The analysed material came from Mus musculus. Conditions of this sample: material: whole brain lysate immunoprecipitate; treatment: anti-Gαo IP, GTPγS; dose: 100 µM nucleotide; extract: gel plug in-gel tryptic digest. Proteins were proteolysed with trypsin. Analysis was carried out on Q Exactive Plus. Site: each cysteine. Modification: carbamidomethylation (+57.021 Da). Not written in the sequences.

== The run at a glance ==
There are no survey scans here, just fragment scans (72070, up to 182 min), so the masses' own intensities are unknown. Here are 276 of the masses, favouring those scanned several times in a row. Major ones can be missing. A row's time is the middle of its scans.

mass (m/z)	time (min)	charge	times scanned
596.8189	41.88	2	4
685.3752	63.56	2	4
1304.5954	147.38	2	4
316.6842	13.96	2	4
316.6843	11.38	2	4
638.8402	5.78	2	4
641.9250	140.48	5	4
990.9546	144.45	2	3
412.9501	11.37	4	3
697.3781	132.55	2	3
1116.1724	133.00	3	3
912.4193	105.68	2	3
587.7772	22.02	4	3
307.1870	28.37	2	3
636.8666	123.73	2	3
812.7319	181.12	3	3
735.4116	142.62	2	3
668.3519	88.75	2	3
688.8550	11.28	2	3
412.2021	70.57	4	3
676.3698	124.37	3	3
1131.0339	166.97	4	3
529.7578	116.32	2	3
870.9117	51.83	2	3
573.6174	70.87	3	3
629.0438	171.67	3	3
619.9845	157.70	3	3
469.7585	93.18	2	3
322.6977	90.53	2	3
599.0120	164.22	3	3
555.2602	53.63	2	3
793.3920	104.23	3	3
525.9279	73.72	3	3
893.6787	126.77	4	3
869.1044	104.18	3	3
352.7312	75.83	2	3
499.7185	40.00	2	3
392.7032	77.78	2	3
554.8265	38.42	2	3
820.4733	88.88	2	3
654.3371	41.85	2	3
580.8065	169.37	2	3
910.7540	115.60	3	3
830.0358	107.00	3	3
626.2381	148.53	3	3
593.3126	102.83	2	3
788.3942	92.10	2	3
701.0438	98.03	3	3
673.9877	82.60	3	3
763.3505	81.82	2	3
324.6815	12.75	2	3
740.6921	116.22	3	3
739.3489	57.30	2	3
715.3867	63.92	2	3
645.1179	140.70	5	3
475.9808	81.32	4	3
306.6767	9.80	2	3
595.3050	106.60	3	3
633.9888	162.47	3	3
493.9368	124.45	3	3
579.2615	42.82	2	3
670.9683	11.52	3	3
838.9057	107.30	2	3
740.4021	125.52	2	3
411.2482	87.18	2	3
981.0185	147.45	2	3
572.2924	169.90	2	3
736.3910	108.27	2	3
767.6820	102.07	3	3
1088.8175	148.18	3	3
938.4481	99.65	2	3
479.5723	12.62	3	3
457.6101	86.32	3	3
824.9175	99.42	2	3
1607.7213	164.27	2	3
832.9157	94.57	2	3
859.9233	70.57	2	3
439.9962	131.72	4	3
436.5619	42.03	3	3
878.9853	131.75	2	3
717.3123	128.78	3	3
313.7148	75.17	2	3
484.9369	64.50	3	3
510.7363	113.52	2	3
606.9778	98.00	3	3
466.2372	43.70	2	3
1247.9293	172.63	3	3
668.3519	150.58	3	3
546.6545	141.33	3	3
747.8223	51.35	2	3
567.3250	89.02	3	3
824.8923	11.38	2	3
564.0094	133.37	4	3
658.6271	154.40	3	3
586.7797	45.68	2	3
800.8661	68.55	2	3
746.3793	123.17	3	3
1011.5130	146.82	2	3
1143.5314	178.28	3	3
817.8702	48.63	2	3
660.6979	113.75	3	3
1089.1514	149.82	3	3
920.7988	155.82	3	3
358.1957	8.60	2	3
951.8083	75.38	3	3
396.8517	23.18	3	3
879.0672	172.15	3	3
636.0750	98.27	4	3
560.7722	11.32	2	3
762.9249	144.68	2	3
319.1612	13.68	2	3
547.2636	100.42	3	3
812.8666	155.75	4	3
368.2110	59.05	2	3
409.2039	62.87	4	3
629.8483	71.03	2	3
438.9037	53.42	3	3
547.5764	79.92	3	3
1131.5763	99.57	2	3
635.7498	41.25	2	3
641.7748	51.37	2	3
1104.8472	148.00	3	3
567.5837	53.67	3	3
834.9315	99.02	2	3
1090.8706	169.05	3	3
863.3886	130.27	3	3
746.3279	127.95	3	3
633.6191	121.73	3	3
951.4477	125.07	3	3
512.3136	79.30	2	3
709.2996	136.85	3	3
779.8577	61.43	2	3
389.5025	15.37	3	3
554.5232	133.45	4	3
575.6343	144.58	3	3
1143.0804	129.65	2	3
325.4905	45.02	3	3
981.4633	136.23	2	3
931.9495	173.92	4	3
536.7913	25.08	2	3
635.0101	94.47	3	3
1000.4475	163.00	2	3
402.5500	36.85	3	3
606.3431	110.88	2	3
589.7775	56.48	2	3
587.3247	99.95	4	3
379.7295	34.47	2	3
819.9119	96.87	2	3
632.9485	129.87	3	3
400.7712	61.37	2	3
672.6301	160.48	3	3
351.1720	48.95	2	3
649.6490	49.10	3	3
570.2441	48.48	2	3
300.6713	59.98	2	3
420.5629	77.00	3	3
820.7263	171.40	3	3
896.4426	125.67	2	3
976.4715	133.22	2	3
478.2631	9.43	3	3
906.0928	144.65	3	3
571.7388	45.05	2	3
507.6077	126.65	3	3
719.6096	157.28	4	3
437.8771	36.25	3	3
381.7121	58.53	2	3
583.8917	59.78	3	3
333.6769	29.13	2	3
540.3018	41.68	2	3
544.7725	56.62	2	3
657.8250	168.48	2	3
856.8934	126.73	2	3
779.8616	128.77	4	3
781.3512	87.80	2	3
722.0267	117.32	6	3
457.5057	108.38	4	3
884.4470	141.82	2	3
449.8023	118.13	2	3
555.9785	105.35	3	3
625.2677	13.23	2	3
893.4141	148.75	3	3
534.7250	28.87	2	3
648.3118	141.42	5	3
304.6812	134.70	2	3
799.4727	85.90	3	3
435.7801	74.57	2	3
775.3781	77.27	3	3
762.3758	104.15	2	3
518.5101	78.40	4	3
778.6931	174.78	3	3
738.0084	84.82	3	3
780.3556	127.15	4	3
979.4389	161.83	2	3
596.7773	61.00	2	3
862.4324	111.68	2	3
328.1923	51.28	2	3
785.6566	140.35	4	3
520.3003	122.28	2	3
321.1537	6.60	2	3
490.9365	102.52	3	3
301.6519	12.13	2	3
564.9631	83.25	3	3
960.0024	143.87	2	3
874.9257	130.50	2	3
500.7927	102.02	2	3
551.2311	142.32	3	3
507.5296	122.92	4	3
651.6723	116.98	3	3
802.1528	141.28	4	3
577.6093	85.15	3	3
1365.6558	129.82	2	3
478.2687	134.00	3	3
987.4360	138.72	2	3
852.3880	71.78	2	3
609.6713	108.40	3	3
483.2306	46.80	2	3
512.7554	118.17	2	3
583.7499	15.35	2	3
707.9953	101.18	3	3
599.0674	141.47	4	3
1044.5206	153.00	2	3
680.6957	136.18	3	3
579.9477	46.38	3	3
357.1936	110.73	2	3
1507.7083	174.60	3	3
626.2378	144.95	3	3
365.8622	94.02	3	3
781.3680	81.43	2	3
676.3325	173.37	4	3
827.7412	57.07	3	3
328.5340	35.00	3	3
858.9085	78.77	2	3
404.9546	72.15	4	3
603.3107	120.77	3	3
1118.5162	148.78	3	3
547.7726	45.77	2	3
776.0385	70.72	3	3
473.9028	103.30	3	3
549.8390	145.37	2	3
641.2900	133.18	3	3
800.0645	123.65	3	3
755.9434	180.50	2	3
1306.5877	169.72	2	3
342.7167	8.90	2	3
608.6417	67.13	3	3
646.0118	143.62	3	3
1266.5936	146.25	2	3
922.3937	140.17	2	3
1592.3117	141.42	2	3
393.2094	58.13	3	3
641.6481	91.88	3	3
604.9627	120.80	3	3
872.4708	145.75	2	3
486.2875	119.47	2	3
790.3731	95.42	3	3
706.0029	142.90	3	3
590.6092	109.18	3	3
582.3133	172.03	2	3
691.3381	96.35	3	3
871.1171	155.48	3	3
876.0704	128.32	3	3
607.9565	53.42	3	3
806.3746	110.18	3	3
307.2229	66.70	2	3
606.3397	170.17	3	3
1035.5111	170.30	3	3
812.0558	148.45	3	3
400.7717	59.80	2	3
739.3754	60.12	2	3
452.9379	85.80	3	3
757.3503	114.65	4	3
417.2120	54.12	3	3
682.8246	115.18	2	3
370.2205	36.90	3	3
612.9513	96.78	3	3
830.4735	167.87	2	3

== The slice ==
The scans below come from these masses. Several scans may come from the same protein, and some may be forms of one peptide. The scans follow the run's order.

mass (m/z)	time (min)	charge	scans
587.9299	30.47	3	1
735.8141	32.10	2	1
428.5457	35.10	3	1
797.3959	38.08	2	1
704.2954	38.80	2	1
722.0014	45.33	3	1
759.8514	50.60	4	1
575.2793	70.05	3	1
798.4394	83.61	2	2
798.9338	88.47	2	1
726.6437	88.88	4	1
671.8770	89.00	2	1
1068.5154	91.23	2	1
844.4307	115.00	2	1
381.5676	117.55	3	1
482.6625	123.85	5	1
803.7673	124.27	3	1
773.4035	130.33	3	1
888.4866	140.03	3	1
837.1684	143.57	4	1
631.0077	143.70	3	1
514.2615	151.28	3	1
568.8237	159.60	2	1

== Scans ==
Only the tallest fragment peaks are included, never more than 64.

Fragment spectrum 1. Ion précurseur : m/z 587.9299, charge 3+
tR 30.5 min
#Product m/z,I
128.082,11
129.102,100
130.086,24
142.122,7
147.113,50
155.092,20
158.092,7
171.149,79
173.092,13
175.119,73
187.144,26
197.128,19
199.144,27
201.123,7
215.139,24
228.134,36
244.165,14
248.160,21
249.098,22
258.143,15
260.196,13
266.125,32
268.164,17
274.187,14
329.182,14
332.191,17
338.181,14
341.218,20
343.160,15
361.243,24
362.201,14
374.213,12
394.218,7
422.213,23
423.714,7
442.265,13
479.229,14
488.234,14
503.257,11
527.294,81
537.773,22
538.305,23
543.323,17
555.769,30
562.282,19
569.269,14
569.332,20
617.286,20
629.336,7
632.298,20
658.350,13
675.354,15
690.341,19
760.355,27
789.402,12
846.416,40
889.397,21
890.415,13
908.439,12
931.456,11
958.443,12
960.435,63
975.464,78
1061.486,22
Assignment: FKEASTM[+15.9949]TCQAESGAK (confidence 90%)
Protein: G protein-regulated inducer of neurite outgrowth 3 (Gprin3, Q8BWS5)
Fragment ions: 129.102 = y1-H2O+; 130.086 = y1-NH3+; 147.113 = y1+; 173.092 = y4-NH3++; 201.123 = y2-NH3+; 258.143 = y3-NH3+; 362.201 = y4+; 562.282 = y6+; 690.341 = y7+
Likely interfering peptide: ITAEQEEAQR, charge 2, m/z 587.79; its peaks: 175.119 = y1+; 215.139 = b2+; 374.213 = y3+; 503.257 = y4+; 632.298 = y5+; 760.355 = y6+; 889.397 = y7+; 960.435 = y8+; 1061.486 = y9+

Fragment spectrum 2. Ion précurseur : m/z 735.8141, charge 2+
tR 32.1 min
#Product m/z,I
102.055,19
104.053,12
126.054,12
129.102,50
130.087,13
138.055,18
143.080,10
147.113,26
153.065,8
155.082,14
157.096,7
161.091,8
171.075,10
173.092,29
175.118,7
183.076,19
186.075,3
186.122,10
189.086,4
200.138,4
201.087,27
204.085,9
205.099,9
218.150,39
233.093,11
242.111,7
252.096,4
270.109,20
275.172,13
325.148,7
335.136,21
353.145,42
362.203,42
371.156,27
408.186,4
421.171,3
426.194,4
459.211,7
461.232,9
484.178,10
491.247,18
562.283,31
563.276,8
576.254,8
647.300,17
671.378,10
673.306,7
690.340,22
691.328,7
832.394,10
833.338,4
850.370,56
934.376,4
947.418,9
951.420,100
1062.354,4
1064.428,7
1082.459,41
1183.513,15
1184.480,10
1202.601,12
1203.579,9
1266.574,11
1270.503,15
Against scan 1, this peptide measures about 291.15 Da lighter. Shared peaks include scan 1's y1+, y4+, y6+ and y7+.
Assignment: EASTMTCQAESGAK (confidence 99%)
Protein: G protein-regulated inducer of neurite outgrowth 3 (Gprin3, Q8BWS5)
Fragment ions: 102.055 = a1+; 104.053 = imm. M; 129.102 = y1-H2O+; 130.087 = y1-NH3+; 147.113 = y1+; 161.091 = internal ST-CO; 171.075 = internal ST-H2O; 173.092 = a2+; 183.076 = b2-H2O+; 189.086 = internal ST; 200.138 = y2-H2O+; 201.087 = b2+; 205.099 = internal TM-CO; 218.150 = y2+; 233.093 = internal TM; 270.109 = b3-H2O+; 275.172 = y3+; 362.203 = y4+; 371.156 = b4-H2O+; 421.171 = internal STMT; 491.247 = y5+; 562.283 = y6+; 690.340 = y7+; 833.338 = y8-NH3+; 850.370 = y8+; 951.420 = y9+; 1082.459 = y10+; 1183.513 = y11+

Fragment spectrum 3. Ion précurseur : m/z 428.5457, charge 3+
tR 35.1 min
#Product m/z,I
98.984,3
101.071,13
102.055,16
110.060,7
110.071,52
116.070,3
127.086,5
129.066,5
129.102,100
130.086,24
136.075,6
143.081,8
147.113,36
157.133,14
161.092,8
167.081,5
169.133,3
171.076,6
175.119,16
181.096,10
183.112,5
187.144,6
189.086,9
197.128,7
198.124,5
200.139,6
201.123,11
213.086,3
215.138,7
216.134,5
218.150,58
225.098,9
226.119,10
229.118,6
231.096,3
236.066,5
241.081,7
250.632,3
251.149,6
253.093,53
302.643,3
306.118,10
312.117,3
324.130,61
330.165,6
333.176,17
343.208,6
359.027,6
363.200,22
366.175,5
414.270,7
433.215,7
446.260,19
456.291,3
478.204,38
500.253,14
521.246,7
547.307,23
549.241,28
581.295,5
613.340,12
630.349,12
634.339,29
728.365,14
Assignment: DHAPGATSTLDAK (confidence 99%)
Protein: G protein-regulated inducer of neurite outgrowth 3 (Gprin3, Q8BWS5)
Fragment ions: 101.071 = internal GA-CO; 110.071 = imm. H; 129.066 = internal GA; 129.102 = y1-H2O+; 130.086 = y1-NH3+; 147.113 = y1+; 161.092 = internal TS-CO; 171.076 = internal TS-H2O; 187.144 = internal TL-CO; 189.086 = internal TS; 197.128 = internal TL-H2O; 200.139 = y2-H2O+; 201.123 = y2-NH3+; 215.138 = internal TL; 218.150 = y2+; 225.098 = a2+; 226.119 = internal APG; 229.118 = internal LD; 253.093 = b2+; 306.118 = b3-H2O+; 324.130 = b3+; 330.165 = internal TLD; 333.176 = y3+; 446.260 = y4+; 478.204 = b5+; 521.246 = a6+; 547.307 = y5+; 549.241 = b6+; 634.339 = y6+
Likely interfering peptide: SKEEQELHDIHSTR, charge 4, m/z 427.96; its peaks: 175.119 = y1+; 216.134 = b2+; 363.200 = y3+; 500.253 = y4+; 613.340 = y5+; 728.365 = y6+

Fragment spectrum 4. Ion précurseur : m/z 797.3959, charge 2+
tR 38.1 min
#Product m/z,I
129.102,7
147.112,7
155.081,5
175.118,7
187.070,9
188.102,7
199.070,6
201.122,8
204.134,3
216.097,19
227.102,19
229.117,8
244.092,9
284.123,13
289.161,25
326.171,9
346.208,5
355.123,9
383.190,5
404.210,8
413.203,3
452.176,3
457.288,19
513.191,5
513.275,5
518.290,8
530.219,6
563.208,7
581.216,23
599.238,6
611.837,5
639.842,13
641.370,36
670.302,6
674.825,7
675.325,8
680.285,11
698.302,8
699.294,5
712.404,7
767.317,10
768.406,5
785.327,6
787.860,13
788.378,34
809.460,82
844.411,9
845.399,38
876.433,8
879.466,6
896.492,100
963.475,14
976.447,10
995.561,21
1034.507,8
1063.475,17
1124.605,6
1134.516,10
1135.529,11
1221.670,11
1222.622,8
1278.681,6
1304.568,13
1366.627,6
Assignment: EGEGPEVSPAPSPGRK (confidence 99%)
Protein: G protein-regulated inducer of neurite outgrowth 3 (Gprin3, Q8BWS5)
Fragment ions: 129.102 = y1-H2O+; 147.112 = y1+; 155.081 = internal GP; 187.070 = b2+; 201.122 = internal EV-CO; 227.102 = internal PE; 229.117 = internal EV; 244.092 = internal GEG; 284.123 = internal EGP; 326.171 = internal PEV; 355.123 = b4-H2O+; 383.190 = internal GPEV; 413.203 = internal PEVS; 452.176 = b5-H2O+; 457.288 = y4+; 581.216 = b6-H2O+; 639.842 = y13++; 641.370 = y6+; 670.302 = a7+; 680.285 = b7-H2O+; 698.302 = b7+; 712.404 = y7+; 767.317 = b8-H2O+; 785.327 = b8+; 809.460 = y8+; 879.466 = y9-NH3+; 896.492 = y9+; 995.561 = y10+; 1124.605 = y11+; 1221.670 = y12+; 1278.681 = y13+

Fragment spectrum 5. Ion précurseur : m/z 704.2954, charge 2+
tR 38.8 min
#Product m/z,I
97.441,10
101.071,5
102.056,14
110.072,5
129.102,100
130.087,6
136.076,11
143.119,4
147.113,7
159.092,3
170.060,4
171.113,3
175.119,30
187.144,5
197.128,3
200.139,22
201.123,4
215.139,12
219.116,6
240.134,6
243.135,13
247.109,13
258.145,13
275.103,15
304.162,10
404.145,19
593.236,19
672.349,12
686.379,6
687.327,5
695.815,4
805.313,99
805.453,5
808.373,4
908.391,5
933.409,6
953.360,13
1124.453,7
Assignment: [-17.0265]-QYEAKPDCEER (confidence 99%)
Protein: Ras-specific guanine nucleotide-releasing factor 1 (Rasgrf1, P27671)
Fragment ions: 101.071 = imm. Q; 102.056 = imm. E; 136.076 = imm. Y; 175.119 = y1+; 200.139 = internal AK; 247.109 = a2+; 275.103 = b2+; 304.162 = y2+; 404.145 = b3+; 593.236 = y4+; 805.313 = y6+; 933.409 = y7+

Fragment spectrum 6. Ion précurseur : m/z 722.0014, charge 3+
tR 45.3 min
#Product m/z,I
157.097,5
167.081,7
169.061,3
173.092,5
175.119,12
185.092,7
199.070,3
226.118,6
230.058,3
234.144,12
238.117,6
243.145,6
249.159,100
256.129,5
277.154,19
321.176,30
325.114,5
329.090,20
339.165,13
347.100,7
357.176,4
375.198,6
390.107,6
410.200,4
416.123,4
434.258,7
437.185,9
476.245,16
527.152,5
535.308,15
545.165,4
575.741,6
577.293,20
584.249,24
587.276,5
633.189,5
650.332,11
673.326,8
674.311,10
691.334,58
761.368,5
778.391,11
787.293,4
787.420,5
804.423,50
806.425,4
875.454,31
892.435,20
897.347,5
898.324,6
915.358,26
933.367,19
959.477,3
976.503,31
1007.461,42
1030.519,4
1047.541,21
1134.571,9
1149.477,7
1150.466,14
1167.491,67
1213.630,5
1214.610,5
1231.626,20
Assignment: EGCSENKQPSATALNTTAER (confidence 99%)
Protein: G protein-regulated inducer of neurite outgrowth 3 (Gprin3, Q8BWS5)
Fragment ions: 157.097 = internal PS-CO; 167.081 = internal PS-H2O; 169.061 = b2-H2O+; 173.092 = internal AT; 175.119 = y1+; 185.092 = internal PS; 226.118 = internal QP; 238.117 = internal PSA-H2O; 243.145 = internal NK; 256.129 = internal PSA; 329.090 = b3-H2O+; 347.100 = b3+; 357.176 = internal PSAT; 375.198 = y3+; 416.123 = b4-H2O+; 476.245 = y4+; 545.165 = b5-H2O+; 577.293 = y5+; 673.326 = y6-H2O+; 674.311 = y6-NH3+; 691.334 = y6+; 804.423 = y7+; 875.454 = y8+; 915.358 = b8-H2O+; 933.367 = b8+; 959.477 = y9-NH3+; 976.503 = y9+; 1030.519 = y10-NH3+; 1047.541 = y10+; 1134.571 = y11+; 1231.626 = y12+
Likely interfering peptide: YICDNQDTISSK, charge 2, m/z 722.33; its peaks: 234.144 = y2+; 277.154 = b2+; 321.176 = y3+; 434.258 = y4+; 437.185 = b3+; 535.308 = y5+; 650.332 = y6+; 778.391 = y7+; 892.435 = y8+; 1007.461 = y9+; 1167.491 = y10+

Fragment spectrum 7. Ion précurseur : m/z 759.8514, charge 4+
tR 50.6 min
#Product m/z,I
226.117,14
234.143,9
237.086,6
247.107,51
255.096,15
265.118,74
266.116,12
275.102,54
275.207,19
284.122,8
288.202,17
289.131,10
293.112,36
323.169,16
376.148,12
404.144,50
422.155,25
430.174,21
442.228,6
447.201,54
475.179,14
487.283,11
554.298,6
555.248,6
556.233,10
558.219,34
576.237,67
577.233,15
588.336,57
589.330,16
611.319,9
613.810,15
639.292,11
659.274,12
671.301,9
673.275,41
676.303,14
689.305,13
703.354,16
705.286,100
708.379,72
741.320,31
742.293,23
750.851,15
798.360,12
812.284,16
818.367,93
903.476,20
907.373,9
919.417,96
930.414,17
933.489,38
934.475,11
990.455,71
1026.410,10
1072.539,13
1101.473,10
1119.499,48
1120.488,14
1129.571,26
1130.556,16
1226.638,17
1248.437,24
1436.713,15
Assignment: AESSCKPSNSGGGANKDYPPESLDPTDKK (confidence 60%); else another sequence or form (confidence 40%)
Protein: G protein-regulated inducer of neurite outgrowth 3 (Gprin3, Q8BWS5), if the peptide is right
Fragment ions: 275.207 = y2+; 588.336 = y5+; 613.810 = y11++; 703.354 = y6+; 903.476 = y8+; 1129.571 = y10+; 1226.638 = y11+

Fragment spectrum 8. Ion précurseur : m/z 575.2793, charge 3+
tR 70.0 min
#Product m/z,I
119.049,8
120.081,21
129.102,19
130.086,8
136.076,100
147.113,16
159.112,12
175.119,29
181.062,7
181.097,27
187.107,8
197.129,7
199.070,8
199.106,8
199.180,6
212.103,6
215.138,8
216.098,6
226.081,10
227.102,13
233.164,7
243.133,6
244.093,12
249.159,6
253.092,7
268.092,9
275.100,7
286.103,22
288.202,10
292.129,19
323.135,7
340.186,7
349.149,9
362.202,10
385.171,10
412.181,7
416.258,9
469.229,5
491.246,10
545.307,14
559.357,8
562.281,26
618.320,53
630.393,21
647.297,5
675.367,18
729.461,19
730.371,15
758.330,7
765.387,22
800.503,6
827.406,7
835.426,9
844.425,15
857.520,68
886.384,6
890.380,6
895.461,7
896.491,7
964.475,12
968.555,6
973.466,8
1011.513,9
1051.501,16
Assignment: ENPAPELENGQEQLR (confidence 99%)
Protein: G protein-regulated inducer of neurite outgrowth 3 (Gprin3, Q8BWS5)
Fragment ions: 175.119 = y1+; 216.098 = a2+; 226.081 = b2-H2O+; 244.093 = b2+; 288.202 = y2+; 323.135 = b3-H2O+; 412.181 = b4+; 416.258 = y3+; 545.307 = y4+; 827.406 = y7-NH3+; 844.425 = y7+; 973.466 = y8+

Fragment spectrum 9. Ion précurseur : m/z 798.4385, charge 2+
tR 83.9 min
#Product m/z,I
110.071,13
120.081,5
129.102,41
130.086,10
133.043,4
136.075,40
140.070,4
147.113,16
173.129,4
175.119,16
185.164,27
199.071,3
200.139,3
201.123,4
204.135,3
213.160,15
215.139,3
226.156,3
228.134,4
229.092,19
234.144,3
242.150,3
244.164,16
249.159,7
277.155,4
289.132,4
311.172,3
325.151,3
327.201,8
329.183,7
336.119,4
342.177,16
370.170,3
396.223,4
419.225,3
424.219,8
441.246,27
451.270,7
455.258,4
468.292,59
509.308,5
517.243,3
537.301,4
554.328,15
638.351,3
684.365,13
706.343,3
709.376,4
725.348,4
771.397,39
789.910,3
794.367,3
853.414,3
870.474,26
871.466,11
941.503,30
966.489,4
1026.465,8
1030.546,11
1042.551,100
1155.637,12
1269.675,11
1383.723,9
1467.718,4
Assignment: VINNITAVSSEPPVR (confidence 99%)
Protein: G protein-regulated inducer of neurite outgrowth 3 (Gprin3, Q8BWS5)
Fragment ions: 175.119 = y1+; 185.164 = a2+; 200.139 = internal IN-CO; 213.160 = b2+; 215.139 = internal IT; 228.134 = internal IN; 229.092 = internal NN; 311.172 = internal NIT-H2O; 327.201 = b3+; 329.183 = internal NIT; 342.177 = internal INN; 424.219 = b4-NH3+; 441.246 = b4+; 451.270 = y4-NH3+; 455.258 = internal INNI; 468.292 = y4+; 537.301 = b5-NH3+; 554.328 = b5+; 638.351 = b6-NH3+; 684.365 = y6+; 771.397 = y7+; 870.474 = y8+; 941.503 = y9+; 1042.551 = y10+; 1155.637 = y11+; 1269.675 = y12+; 1383.723 = y13+

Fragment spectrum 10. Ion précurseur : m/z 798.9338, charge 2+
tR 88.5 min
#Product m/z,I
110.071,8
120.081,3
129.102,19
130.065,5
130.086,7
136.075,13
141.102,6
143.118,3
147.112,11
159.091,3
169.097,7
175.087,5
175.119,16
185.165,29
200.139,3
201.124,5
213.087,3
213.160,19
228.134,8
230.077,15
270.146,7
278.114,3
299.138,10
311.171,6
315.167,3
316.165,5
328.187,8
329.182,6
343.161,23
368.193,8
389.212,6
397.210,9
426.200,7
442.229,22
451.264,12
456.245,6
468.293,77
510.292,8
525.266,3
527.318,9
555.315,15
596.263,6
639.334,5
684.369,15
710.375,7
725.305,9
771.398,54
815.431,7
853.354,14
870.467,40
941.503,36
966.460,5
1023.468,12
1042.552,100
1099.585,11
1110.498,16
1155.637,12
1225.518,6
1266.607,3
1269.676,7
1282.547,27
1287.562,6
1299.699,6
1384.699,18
Compared with scan 9, this peptide measures about 0.99 Da heavier. Recurring here: scan 9's y4+, y6+, y7+, y8+, y9+, y10+, y11+ and y12+. Shifted by that mass: that scan's b3+ to 328.187, b4+ to 442.229, b5+ to 555.315, y13+ to 1384.699.
Assignment: VIN[+0.9840]NITAVSSEPPVR (confidence 99%)
Protein: G protein-regulated inducer of neurite outgrowth 3 (Gprin3, Q8BWS5)
Fragment ions: 175.119 = y1+; 185.165 = a2+; 200.139 = internal NI-CO; 213.160 = b2+; 228.134 = internal NI; 230.077 = internal N[+0.9840]N; 311.171 = internal NIT-H2O; 328.187 = b3+; 329.182 = internal NIT; 343.161 = internal IN[+0.9840]N; 442.229 = b4+; 451.264 = y4-NH3+; 456.245 = internal IN[+0.9840]NI; 468.293 = y4+; 527.318 = a5+; 555.315 = b5+; 639.334 = b6-NH3+; 684.369 = y6+; 710.375 = b7-NH3+; 771.398 = y7+; 870.467 = y8+; 941.503 = y9+; 1042.552 = y10+; 1155.637 = y11+; 1269.676 = y12+; 1384.699 = y13+

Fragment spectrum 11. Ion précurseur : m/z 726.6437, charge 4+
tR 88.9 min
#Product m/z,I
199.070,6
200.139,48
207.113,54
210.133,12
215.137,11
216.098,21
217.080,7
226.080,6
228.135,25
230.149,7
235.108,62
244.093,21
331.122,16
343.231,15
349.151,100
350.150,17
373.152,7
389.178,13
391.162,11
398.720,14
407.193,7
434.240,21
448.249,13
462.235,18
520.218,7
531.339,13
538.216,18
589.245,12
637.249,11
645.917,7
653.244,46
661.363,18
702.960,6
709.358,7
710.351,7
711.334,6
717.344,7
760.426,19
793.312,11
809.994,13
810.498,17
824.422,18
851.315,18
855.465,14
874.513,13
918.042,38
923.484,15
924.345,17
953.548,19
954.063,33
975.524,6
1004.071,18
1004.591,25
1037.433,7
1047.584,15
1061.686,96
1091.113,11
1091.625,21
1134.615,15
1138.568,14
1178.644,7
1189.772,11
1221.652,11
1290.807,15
Assignment: YANLSSSSSTASESQLTKPGVIRPVPVK (confidence 99%)
Protein: Muscular LMNA-interacting protein (Mlip, Q5FW52)
Fragment ions: 199.070 = internal SE-H2O; 200.139 = internal NL-CO; 207.113 = a2+; 215.137 = internal LT; 216.098 = internal SQ; 217.080 = internal SE; 228.135 = internal NL; 230.149 = internal TK; 235.108 = b2+; 343.231 = y3+; 349.151 = b3+; 462.235 = b4+; 531.339 = y10++; 645.917 = y12++; 809.994 = y15++; 810.498 = y15++ isotope; 874.513 = y16++; 918.042 = y17++; 953.548 = y18++; 1004.071 = y19++; 1047.584 = y20++; 1061.686 = y10+; 1091.113 = y21++; 1134.615 = y22++; 1189.772 = y11+; 1221.652 = y24++; 1290.807 = y12+

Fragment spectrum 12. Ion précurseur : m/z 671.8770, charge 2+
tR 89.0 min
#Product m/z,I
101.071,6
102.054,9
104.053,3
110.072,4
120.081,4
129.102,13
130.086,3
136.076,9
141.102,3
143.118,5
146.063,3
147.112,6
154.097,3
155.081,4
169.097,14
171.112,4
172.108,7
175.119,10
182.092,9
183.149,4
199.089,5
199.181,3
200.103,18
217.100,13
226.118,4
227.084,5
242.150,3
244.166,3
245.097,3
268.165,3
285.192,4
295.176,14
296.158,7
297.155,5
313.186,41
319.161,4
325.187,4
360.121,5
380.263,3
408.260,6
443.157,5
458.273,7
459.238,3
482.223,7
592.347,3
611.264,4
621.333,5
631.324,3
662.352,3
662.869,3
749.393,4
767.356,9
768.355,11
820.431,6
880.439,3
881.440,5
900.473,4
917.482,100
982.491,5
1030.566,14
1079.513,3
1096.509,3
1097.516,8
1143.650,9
Assignment: QALLPAQYPVSR (confidence 99%)
Protein: G protein-regulated inducer of neurite outgrowth 3 (Gprin3, Q8BWS5)
Fragment ions: 101.071 = a1+; 136.076 = imm. Y; 141.102 = internal PA-CO; 169.097 = internal PA; 172.108 = a2+; 175.119 = y1+; 182.092 = b2-H2O+; 200.103 = b2+; 285.192 = a3+; 295.176 = b3-H2O+; 296.158 = b3-NH3+; 297.155 = internal PAQ; 313.186 = b3+; 408.260 = b4-H2O+; 458.273 = y4+; 621.333 = y5+; 662.869 = precursor-H2O++; 749.393 = y6+; 820.431 = y7+; 917.482 = y8+; 1030.566 = y9+; 1143.650 = y10+

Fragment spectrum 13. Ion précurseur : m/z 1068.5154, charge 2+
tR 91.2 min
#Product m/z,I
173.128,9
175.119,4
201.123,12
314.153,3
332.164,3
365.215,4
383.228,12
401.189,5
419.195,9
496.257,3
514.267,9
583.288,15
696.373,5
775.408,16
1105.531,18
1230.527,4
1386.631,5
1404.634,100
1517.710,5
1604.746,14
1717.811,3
Assignment: TVMSLSLPSDGTGDSSPGSGKR (confidence 90%)
Protein: G protein-regulated inducer of neurite outgrowth 3 (Gprin3, Q8BWS5)
Fragment ions: 173.128 = a2+; 175.119 = y1+; 201.123 = b2+; 314.153 = b3-H2O+; 332.164 = b3+; 401.189 = b4-H2O+; 419.195 = b4+; 514.267 = b5-H2O+; 775.408 = y8+; 1105.531 = y12+; 1386.631 = y15-H2O+; 1404.634 = y15+; 1517.710 = y16+; 1604.746 = y17+; 1717.811 = y18+

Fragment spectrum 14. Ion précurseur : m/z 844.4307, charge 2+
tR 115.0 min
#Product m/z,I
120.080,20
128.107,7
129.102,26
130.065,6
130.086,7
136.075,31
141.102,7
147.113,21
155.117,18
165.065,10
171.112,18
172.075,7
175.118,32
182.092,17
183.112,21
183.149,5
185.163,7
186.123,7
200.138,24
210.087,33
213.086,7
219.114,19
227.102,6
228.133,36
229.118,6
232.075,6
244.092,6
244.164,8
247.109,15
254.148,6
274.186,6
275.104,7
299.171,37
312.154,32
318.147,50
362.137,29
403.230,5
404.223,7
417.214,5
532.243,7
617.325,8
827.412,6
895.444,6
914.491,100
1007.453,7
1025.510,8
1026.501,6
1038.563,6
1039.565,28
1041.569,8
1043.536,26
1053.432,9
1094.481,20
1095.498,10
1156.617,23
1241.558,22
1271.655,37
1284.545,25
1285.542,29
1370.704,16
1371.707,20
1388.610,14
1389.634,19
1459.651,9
Assignment: AVM[+15.9949]VDLEPTVVDEVR (confidence 99%)
Protein: Tubulin alpha-8 chain (Tuba8, Q9JJZ2)
Fragment ions: 171.112 = b2+; 175.118 = y1+; 254.148 = b3-CH4SO+; 274.186 = y2+; 318.147 = b3+; 362.137 = internal M[+15.9949]VD; 403.230 = y3+; 417.214 = b4+; 532.243 = b5+; 617.325 = y5+; 914.491 = y8+; 1025.510 = y9-H2O+; 1026.501 = y9-NH3+; 1043.536 = y9+; 1156.617 = y10+; 1271.655 = y11+; 1370.704 = y12+; 1371.707 = y12+ isotope

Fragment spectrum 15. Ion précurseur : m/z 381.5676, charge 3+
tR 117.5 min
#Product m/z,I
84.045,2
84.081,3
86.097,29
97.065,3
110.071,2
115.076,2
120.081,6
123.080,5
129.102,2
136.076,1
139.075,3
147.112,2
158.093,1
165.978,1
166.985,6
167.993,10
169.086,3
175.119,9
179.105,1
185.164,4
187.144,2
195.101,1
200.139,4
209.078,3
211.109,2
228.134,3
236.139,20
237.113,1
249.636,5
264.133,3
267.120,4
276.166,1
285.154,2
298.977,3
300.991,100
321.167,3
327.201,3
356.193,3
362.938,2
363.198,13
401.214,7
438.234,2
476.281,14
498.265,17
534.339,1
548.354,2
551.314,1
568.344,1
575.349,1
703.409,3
Assignment: IVNIGAVLSTR (confidence 99%)
Protein: Glutamate receptor ionotropic, NMDA 1 (Grin1, P35438)
Fragment ions: 86.097 = imm. L/I; 158.093 = y1-NH3+; 175.119 = y1+; 185.164 = a2+; 228.134 = internal GAV; 276.166 = y2+; 285.154 = internal NIG; 327.201 = b3+; 356.193 = internal NIGA; 363.198 = y3+; 476.281 = y4+; 551.314 = b6-NH3+; 568.344 = b6+; 575.349 = y5+; 703.409 = y7+

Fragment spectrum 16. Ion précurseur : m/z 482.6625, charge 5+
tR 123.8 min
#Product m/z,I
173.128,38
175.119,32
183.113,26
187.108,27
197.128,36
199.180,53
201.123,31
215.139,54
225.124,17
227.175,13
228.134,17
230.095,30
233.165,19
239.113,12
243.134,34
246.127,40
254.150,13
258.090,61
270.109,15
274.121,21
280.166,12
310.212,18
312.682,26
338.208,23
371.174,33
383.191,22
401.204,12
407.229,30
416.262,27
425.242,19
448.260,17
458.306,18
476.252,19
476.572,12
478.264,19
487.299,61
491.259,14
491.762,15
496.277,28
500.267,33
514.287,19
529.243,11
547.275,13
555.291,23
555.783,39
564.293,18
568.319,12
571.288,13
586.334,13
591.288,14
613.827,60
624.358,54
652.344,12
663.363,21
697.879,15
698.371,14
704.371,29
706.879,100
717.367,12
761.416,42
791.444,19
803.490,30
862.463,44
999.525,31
Assignment: ELISAPCLISVVQHTHHAIQR (confidence 99%)
Protein: G protein-regulated inducer of neurite outgrowth 3 (Gprin3, Q8BWS5)
Fragment ions: 173.128 = internal IS-CO; 175.119 = y1+; 183.113 = internal IS-H2O; 187.108 = internal SV; 199.180 = internal LI-CO; 201.123 = internal IS; 215.139 = a2+; 225.124 = b2-H2O+; 227.175 = internal LI; 228.134 = internal VQ; 230.095 = internal PC-CO; 239.113 = internal HT; 243.134 = b2+; 246.127 = internal CL-CO; 258.090 = internal PC; 274.121 = internal CL; 312.682 = y5++; 338.208 = b3-H2O+; 371.174 = internal PCL; 416.262 = y3+; 425.242 = b4-H2O+; 487.299 = y4+; 491.259 = y8-H2O++; 491.762 = y8-H2O++ isotope; 496.277 = b5-H2O+; 500.267 = y8++; 514.287 = b5+; 555.291 = y9-H2O++; 555.783 = y9-NH3++; 564.293 = y9++; 571.288 = internal PCLIS; 613.827 = y10++; 624.358 = y5+; 663.363 = y11++; 697.879 = y12-H2O++; 698.371 = y12-NH3++; 706.879 = y12++; 761.416 = y6+; 862.463 = y7+; 999.525 = y8+

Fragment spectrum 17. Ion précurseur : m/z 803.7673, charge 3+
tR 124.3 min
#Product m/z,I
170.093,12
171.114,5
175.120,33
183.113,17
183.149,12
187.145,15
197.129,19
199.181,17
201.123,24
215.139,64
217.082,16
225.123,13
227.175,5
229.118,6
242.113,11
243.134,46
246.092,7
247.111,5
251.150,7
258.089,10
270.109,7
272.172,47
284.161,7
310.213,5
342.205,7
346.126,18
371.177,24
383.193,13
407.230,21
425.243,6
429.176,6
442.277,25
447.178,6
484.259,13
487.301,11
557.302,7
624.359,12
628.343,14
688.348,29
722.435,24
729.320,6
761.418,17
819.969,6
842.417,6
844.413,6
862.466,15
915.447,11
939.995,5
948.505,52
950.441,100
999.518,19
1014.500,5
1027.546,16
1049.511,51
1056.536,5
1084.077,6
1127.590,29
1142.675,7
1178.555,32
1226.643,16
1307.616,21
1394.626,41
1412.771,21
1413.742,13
Same neutral mass as scan 16, in a different charge state and at about the same time. Shared peaks include scan 16's b2+, y1+, y4+, y5+, y6+, y7+ and y8+.
Assignment: ELISAPCLISVVQHTHHAIQR (confidence 99%)
Protein: G protein-regulated inducer of neurite outgrowth 3 (Gprin3, Q8BWS5)
Fragment ions: 175.120 = y1+; 215.139 = a2+; 225.123 = b2-H2O+; 243.134 = b2+; 371.177 = internal PCL; 425.243 = b4-H2O+; 484.259 = internal PCLI; 487.301 = y4+; 624.359 = y5+; 761.418 = y6+; 819.969 = y14++; 862.466 = y7+; 939.995 = y16-NH3++; 948.505 = y16++; 999.518 = y8+; 1027.546 = y18++; 1084.077 = y19++; 1127.590 = y9+; 1226.643 = y10+; 1412.771 = y12+

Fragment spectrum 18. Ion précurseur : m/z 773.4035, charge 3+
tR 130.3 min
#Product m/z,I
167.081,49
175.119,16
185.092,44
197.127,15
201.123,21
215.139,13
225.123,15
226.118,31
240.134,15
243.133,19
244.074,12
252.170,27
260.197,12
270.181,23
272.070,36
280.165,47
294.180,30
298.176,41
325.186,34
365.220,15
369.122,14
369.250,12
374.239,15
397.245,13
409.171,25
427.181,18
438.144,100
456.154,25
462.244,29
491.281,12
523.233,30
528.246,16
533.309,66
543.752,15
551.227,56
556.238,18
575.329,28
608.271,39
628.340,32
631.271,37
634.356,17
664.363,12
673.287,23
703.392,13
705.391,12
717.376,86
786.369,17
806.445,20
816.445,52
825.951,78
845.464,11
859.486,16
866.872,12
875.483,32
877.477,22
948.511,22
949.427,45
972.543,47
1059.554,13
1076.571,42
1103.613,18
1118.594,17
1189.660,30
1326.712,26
Assignment: [-17.0265]-QCPSIVPQVHIQAATATPAAFK (confidence 99%)
Protein: G protein-regulated inducer of neurite outgrowth 3 (Gprin3, Q8BWS5)
Fragment ions: 240.134 = internal PAA; 244.074 = a2+; 272.070 = b2+; 280.165 = internal PSI-H2O; 294.180 = y2+; 298.176 = internal PSI; 325.186 = internal VPQ; 365.220 = y3+; 369.122 = b3+; 397.245 = internal PSIV; 438.144 = b4-H2O+; 456.154 = b4+; 462.244 = internal PQVH; 533.309 = y5+; 551.227 = b5-H2O+; 575.329 = internal PQVHI; 634.356 = y6+; 703.392 = internal PQVHIQ; 705.391 = y7+; 806.445 = y8+; 825.951 = y16++; 875.483 = y17++; 877.477 = y9+; 948.511 = y10+; 1059.554 = y11-NH3+; 1076.571 = y11+; 1189.660 = y12+; 1326.712 = y13+

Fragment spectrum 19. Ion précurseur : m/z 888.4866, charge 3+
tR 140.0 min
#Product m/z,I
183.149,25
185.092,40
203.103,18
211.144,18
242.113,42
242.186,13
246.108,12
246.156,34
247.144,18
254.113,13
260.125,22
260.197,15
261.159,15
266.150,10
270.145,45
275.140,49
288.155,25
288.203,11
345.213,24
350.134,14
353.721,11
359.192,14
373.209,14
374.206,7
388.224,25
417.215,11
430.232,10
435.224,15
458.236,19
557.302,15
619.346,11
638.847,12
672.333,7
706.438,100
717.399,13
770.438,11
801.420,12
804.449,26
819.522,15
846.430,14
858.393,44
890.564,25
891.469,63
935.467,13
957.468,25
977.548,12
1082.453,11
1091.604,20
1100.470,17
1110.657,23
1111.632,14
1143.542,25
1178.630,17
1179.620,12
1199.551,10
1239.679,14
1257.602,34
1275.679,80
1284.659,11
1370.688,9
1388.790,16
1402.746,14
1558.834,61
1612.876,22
Assignment: SSLFLASSALKPSVPSSLSSSQEILK (confidence 90%)
Protein: 480-kDa ankyrinG (Ank3, W6PPR4)
Fragment ions: 242.186 = y2-H2O+; 246.108 = internal ASS; 260.197 = y2+; 270.145 = b3-H2O+; 288.155 = b3+; 359.192 = internal LASS; 417.215 = b4-H2O+; 435.224 = b4+; 619.346 = b6+; 804.449 = y7+; 846.430 = b9-H2O+; 1091.604 = y10+; 1178.630 = y11+; 1275.679 = y12+; 1388.790 = b14+; 1558.834 = y15+

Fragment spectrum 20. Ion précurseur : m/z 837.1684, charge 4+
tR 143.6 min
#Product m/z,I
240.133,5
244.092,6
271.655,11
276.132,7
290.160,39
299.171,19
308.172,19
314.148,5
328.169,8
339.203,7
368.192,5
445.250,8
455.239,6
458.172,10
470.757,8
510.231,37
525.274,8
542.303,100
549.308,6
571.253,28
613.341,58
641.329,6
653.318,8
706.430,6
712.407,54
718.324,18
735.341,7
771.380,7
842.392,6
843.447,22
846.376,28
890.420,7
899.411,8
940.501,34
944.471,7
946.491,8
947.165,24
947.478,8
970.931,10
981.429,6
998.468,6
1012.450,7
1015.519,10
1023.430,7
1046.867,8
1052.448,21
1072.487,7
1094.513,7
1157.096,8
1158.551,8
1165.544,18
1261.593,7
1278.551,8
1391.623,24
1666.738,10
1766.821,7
Assignment: VQALNDVGFAPEPAAVMGHSGEDLPMVAPGNVR (confidence 90%)
Protein: Neuronal cell adhesion molecule (Nrcam, Q810U4)
Fragment ions: 240.133 = internal PAA; 271.655 = y5++; 276.132 = internal GFA; 299.171 = b3+; 328.169 = internal PMV; 339.203 = internal PAAV; 368.192 = internal PGNV; 445.250 = y4+; 470.757 = y9++; 525.274 = y5-NH3+; 542.303 = y5+; 613.341 = y6+; 641.329 = b6+; 712.407 = y7+; 843.447 = y8+; 940.501 = y9+; 944.471 = b9+; 1015.519 = b10+; 1766.821 = y17+

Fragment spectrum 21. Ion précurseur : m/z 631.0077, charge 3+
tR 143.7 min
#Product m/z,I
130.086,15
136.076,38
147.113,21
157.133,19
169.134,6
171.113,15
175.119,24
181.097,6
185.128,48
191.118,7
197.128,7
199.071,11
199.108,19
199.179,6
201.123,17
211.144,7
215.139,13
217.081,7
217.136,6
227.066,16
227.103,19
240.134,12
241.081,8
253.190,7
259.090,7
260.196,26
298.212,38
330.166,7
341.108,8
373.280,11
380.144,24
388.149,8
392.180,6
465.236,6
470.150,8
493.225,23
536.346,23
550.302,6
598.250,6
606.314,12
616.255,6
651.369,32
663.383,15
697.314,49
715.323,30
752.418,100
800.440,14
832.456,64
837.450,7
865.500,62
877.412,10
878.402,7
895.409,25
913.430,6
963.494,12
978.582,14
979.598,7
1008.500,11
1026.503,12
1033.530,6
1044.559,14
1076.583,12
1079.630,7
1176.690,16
Assignment: EDNEKVPTLLTDYILK (confidence 99%)
Protein: Fasciculation and elongation protein zeta-1 (Fez1, Q8K0X8)
Fragment ions: 130.086 = y1-NH3+; 136.076 = imm. Y; 147.113 = y1+; 169.134 = internal VP-CO; 171.113 = internal PT-CO; 181.097 = internal PT-H2O; 197.128 = internal VP; 199.108 = internal PT; 215.139 = internal TL; 217.081 = a2+; 227.066 = b2-H2O+; 260.196 = y2+; 330.166 = internal LTD; 341.108 = b3-H2O+; 373.280 = y3+; 380.144 = internal TDY; 392.180 = internal DYI; 470.150 = b4-H2O+; 493.225 = internal LTDY; 536.346 = y4+; 598.250 = b5-H2O+; 616.255 = b5+; 651.369 = y5+; 697.314 = b6-H2O+; 715.323 = b6+; 752.418 = y6+; 865.500 = y7+; 895.409 = b8-H2O+; 913.430 = b8+; 978.582 = y8+; 1008.500 = b9-H2O+; 1026.503 = b9+; 1079.630 = y9+; 1176.690 = y10+
Likely interfering peptide: IALMPLFQAEK, charge 2, m/z 630.85; its peaks: 185.128 = b2+; 298.212 = b3+; 832.456 = y7+; 963.494 = y8+; 1076.583 = y9+

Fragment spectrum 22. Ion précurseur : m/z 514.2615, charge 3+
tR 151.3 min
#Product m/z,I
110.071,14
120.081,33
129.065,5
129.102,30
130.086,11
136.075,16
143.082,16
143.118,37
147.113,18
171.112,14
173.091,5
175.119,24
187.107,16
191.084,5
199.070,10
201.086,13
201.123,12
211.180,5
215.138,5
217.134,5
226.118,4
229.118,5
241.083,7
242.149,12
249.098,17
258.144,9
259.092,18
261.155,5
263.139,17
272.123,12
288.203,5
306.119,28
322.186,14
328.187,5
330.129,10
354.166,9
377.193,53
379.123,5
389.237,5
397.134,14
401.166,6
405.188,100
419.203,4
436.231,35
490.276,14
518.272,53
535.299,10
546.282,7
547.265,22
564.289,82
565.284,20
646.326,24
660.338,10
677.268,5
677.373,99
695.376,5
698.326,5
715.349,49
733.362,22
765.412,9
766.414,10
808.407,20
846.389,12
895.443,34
Assignment: [-17.0265]-QHGVLQSMLQNFR (confidence 99%)
Protein: G protein-regulated inducer of neurite outgrowth 3 (Gprin3, Q8BWS5)
Fragment ions: 110.071 = imm. H; 120.081 = imm. F; 175.119 = y1+; 242.149 = internal LQ; 249.098 = b2+; 306.119 = b3+; 322.186 = y2+; 377.193 = a4+; 405.188 = b4+; 419.203 = y3-NH3+; 436.231 = y3+; 490.276 = a5+; 518.272 = b5+; 546.282 = y4-H2O+; 547.265 = y4-NH3+; 564.289 = y4+; 646.326 = b6+; 677.373 = y5+; 715.349 = b7-H2O+; 733.362 = b7+; 808.407 = y6+; 846.389 = b8-H2O+; 895.443 = y7+

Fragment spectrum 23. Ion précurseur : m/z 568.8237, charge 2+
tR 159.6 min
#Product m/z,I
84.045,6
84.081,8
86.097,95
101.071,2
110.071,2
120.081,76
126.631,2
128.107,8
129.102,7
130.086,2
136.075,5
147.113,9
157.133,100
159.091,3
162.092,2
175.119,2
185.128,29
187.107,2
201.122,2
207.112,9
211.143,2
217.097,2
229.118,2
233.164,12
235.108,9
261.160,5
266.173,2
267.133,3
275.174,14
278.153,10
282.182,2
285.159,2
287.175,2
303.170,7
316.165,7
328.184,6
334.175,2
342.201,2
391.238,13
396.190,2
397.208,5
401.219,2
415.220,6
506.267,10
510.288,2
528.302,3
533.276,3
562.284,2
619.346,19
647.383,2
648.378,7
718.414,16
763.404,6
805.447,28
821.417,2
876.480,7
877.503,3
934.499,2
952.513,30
Assignment: AIFSVLDLMK (confidence 99%)
Protein: T-complex protein 11-like protein 1 (Tcp11l1, Q8BTG3)
Fragment ions: 84.081 = imm. K-NH3; 86.097 = imm. L/I; 120.081 = imm. F; 129.102 = y1-H2O+; 130.086 = y1-NH3+; 147.113 = y1+; 157.133 = a2+; 185.128 = b2+; 187.107 = internal SV; 201.122 = internal LD-CO; 207.112 = internal FS-CO; 217.097 = internal FS-H2O; 229.118 = internal LD; 233.164 = internal IF-CO; 235.108 = internal FS; 261.160 = internal IF; 278.153 = y2+; 316.165 = internal FSV-H2O; 328.184 = internal VLD; 334.175 = internal FSV; 342.201 = internal LDL; 391.238 = y3+; 401.219 = b4-H2O+; 415.220 = internal SVLD; 506.267 = y4+; 619.346 = y5+; 718.414 = y6+; 805.447 = y7+; 934.499 = y8-H2O+; 952.513 = y8+

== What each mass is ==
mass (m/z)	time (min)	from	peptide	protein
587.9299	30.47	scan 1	FKEASTM[+15.9949]TCQAESGAK	Gprin3
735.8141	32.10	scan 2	EASTMTCQAESGAK	Gprin3
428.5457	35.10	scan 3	DHAPGATSTLDAK	Gprin3
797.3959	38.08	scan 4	EGEGPEVSPAPSPGRK	Gprin3
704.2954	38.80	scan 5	[-17.0265]-QYEAKPDCEER	Rasgrf1
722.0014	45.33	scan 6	EGCSENKQPSATALNTTAER	Gprin3
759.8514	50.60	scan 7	AESSCKPSNSGGGANKDYPPESLDPTDKK (uncertain)	Gprin3, if the peptide is right
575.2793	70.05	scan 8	ENPAPELENGQEQLR	Gprin3
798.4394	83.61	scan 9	VINNITAVSSEPPVR	Gprin3
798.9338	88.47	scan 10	VIN[+0.9840]NITAVSSEPPVR	Gprin3
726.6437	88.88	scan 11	YANLSSSSSTASESQLTKPGVIRPVPVK	Mlip
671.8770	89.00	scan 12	QALLPAQYPVSR	Gprin3
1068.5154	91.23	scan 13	TVMSLSLPSDGTGDSSPGSGKR	Gprin3
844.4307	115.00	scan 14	AVM[+15.9949]VDLEPTVVDEVR	Tuba8
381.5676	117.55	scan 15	IVNIGAVLSTR	Grin1
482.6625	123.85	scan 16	ELISAPCLISVVQHTHHAIQR	Gprin3
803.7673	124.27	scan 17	ELISAPCLISVVQHTHHAIQR	Gprin3
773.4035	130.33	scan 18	[-17.0265]-QCPSIVPQVHIQAATATPAAFK	Gprin3
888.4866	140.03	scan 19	SSLFLASSALKPSVPSSLSSSQEILK	Ank3
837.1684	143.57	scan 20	VQALNDVGFAPEPAAVMGHSGEDLPMVAPGNVR	Nrcam
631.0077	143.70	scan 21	EDNEKVPTLLTDYILK	Fez1
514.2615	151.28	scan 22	[-17.0265]-QHGVLQSMLQNFR	Gprin3
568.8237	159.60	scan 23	AIFSVLDLMK	Tcp11l1

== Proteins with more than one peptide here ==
- Scans 1, 2, 3, 4, 6, 8, 9, 10, 12, 13, 16, 17, 18 and 22: 12 peptides of G protein-regulated inducer of neurite outgrowth 3 (Gprin3, Q8BWS5). These scans cover residues 118-138, 218-252, 274-301, 337-351, 378-399, 537-549, 561-576, 590-611 and 736-748 of its 763 residues. Scan 7 may belong here too.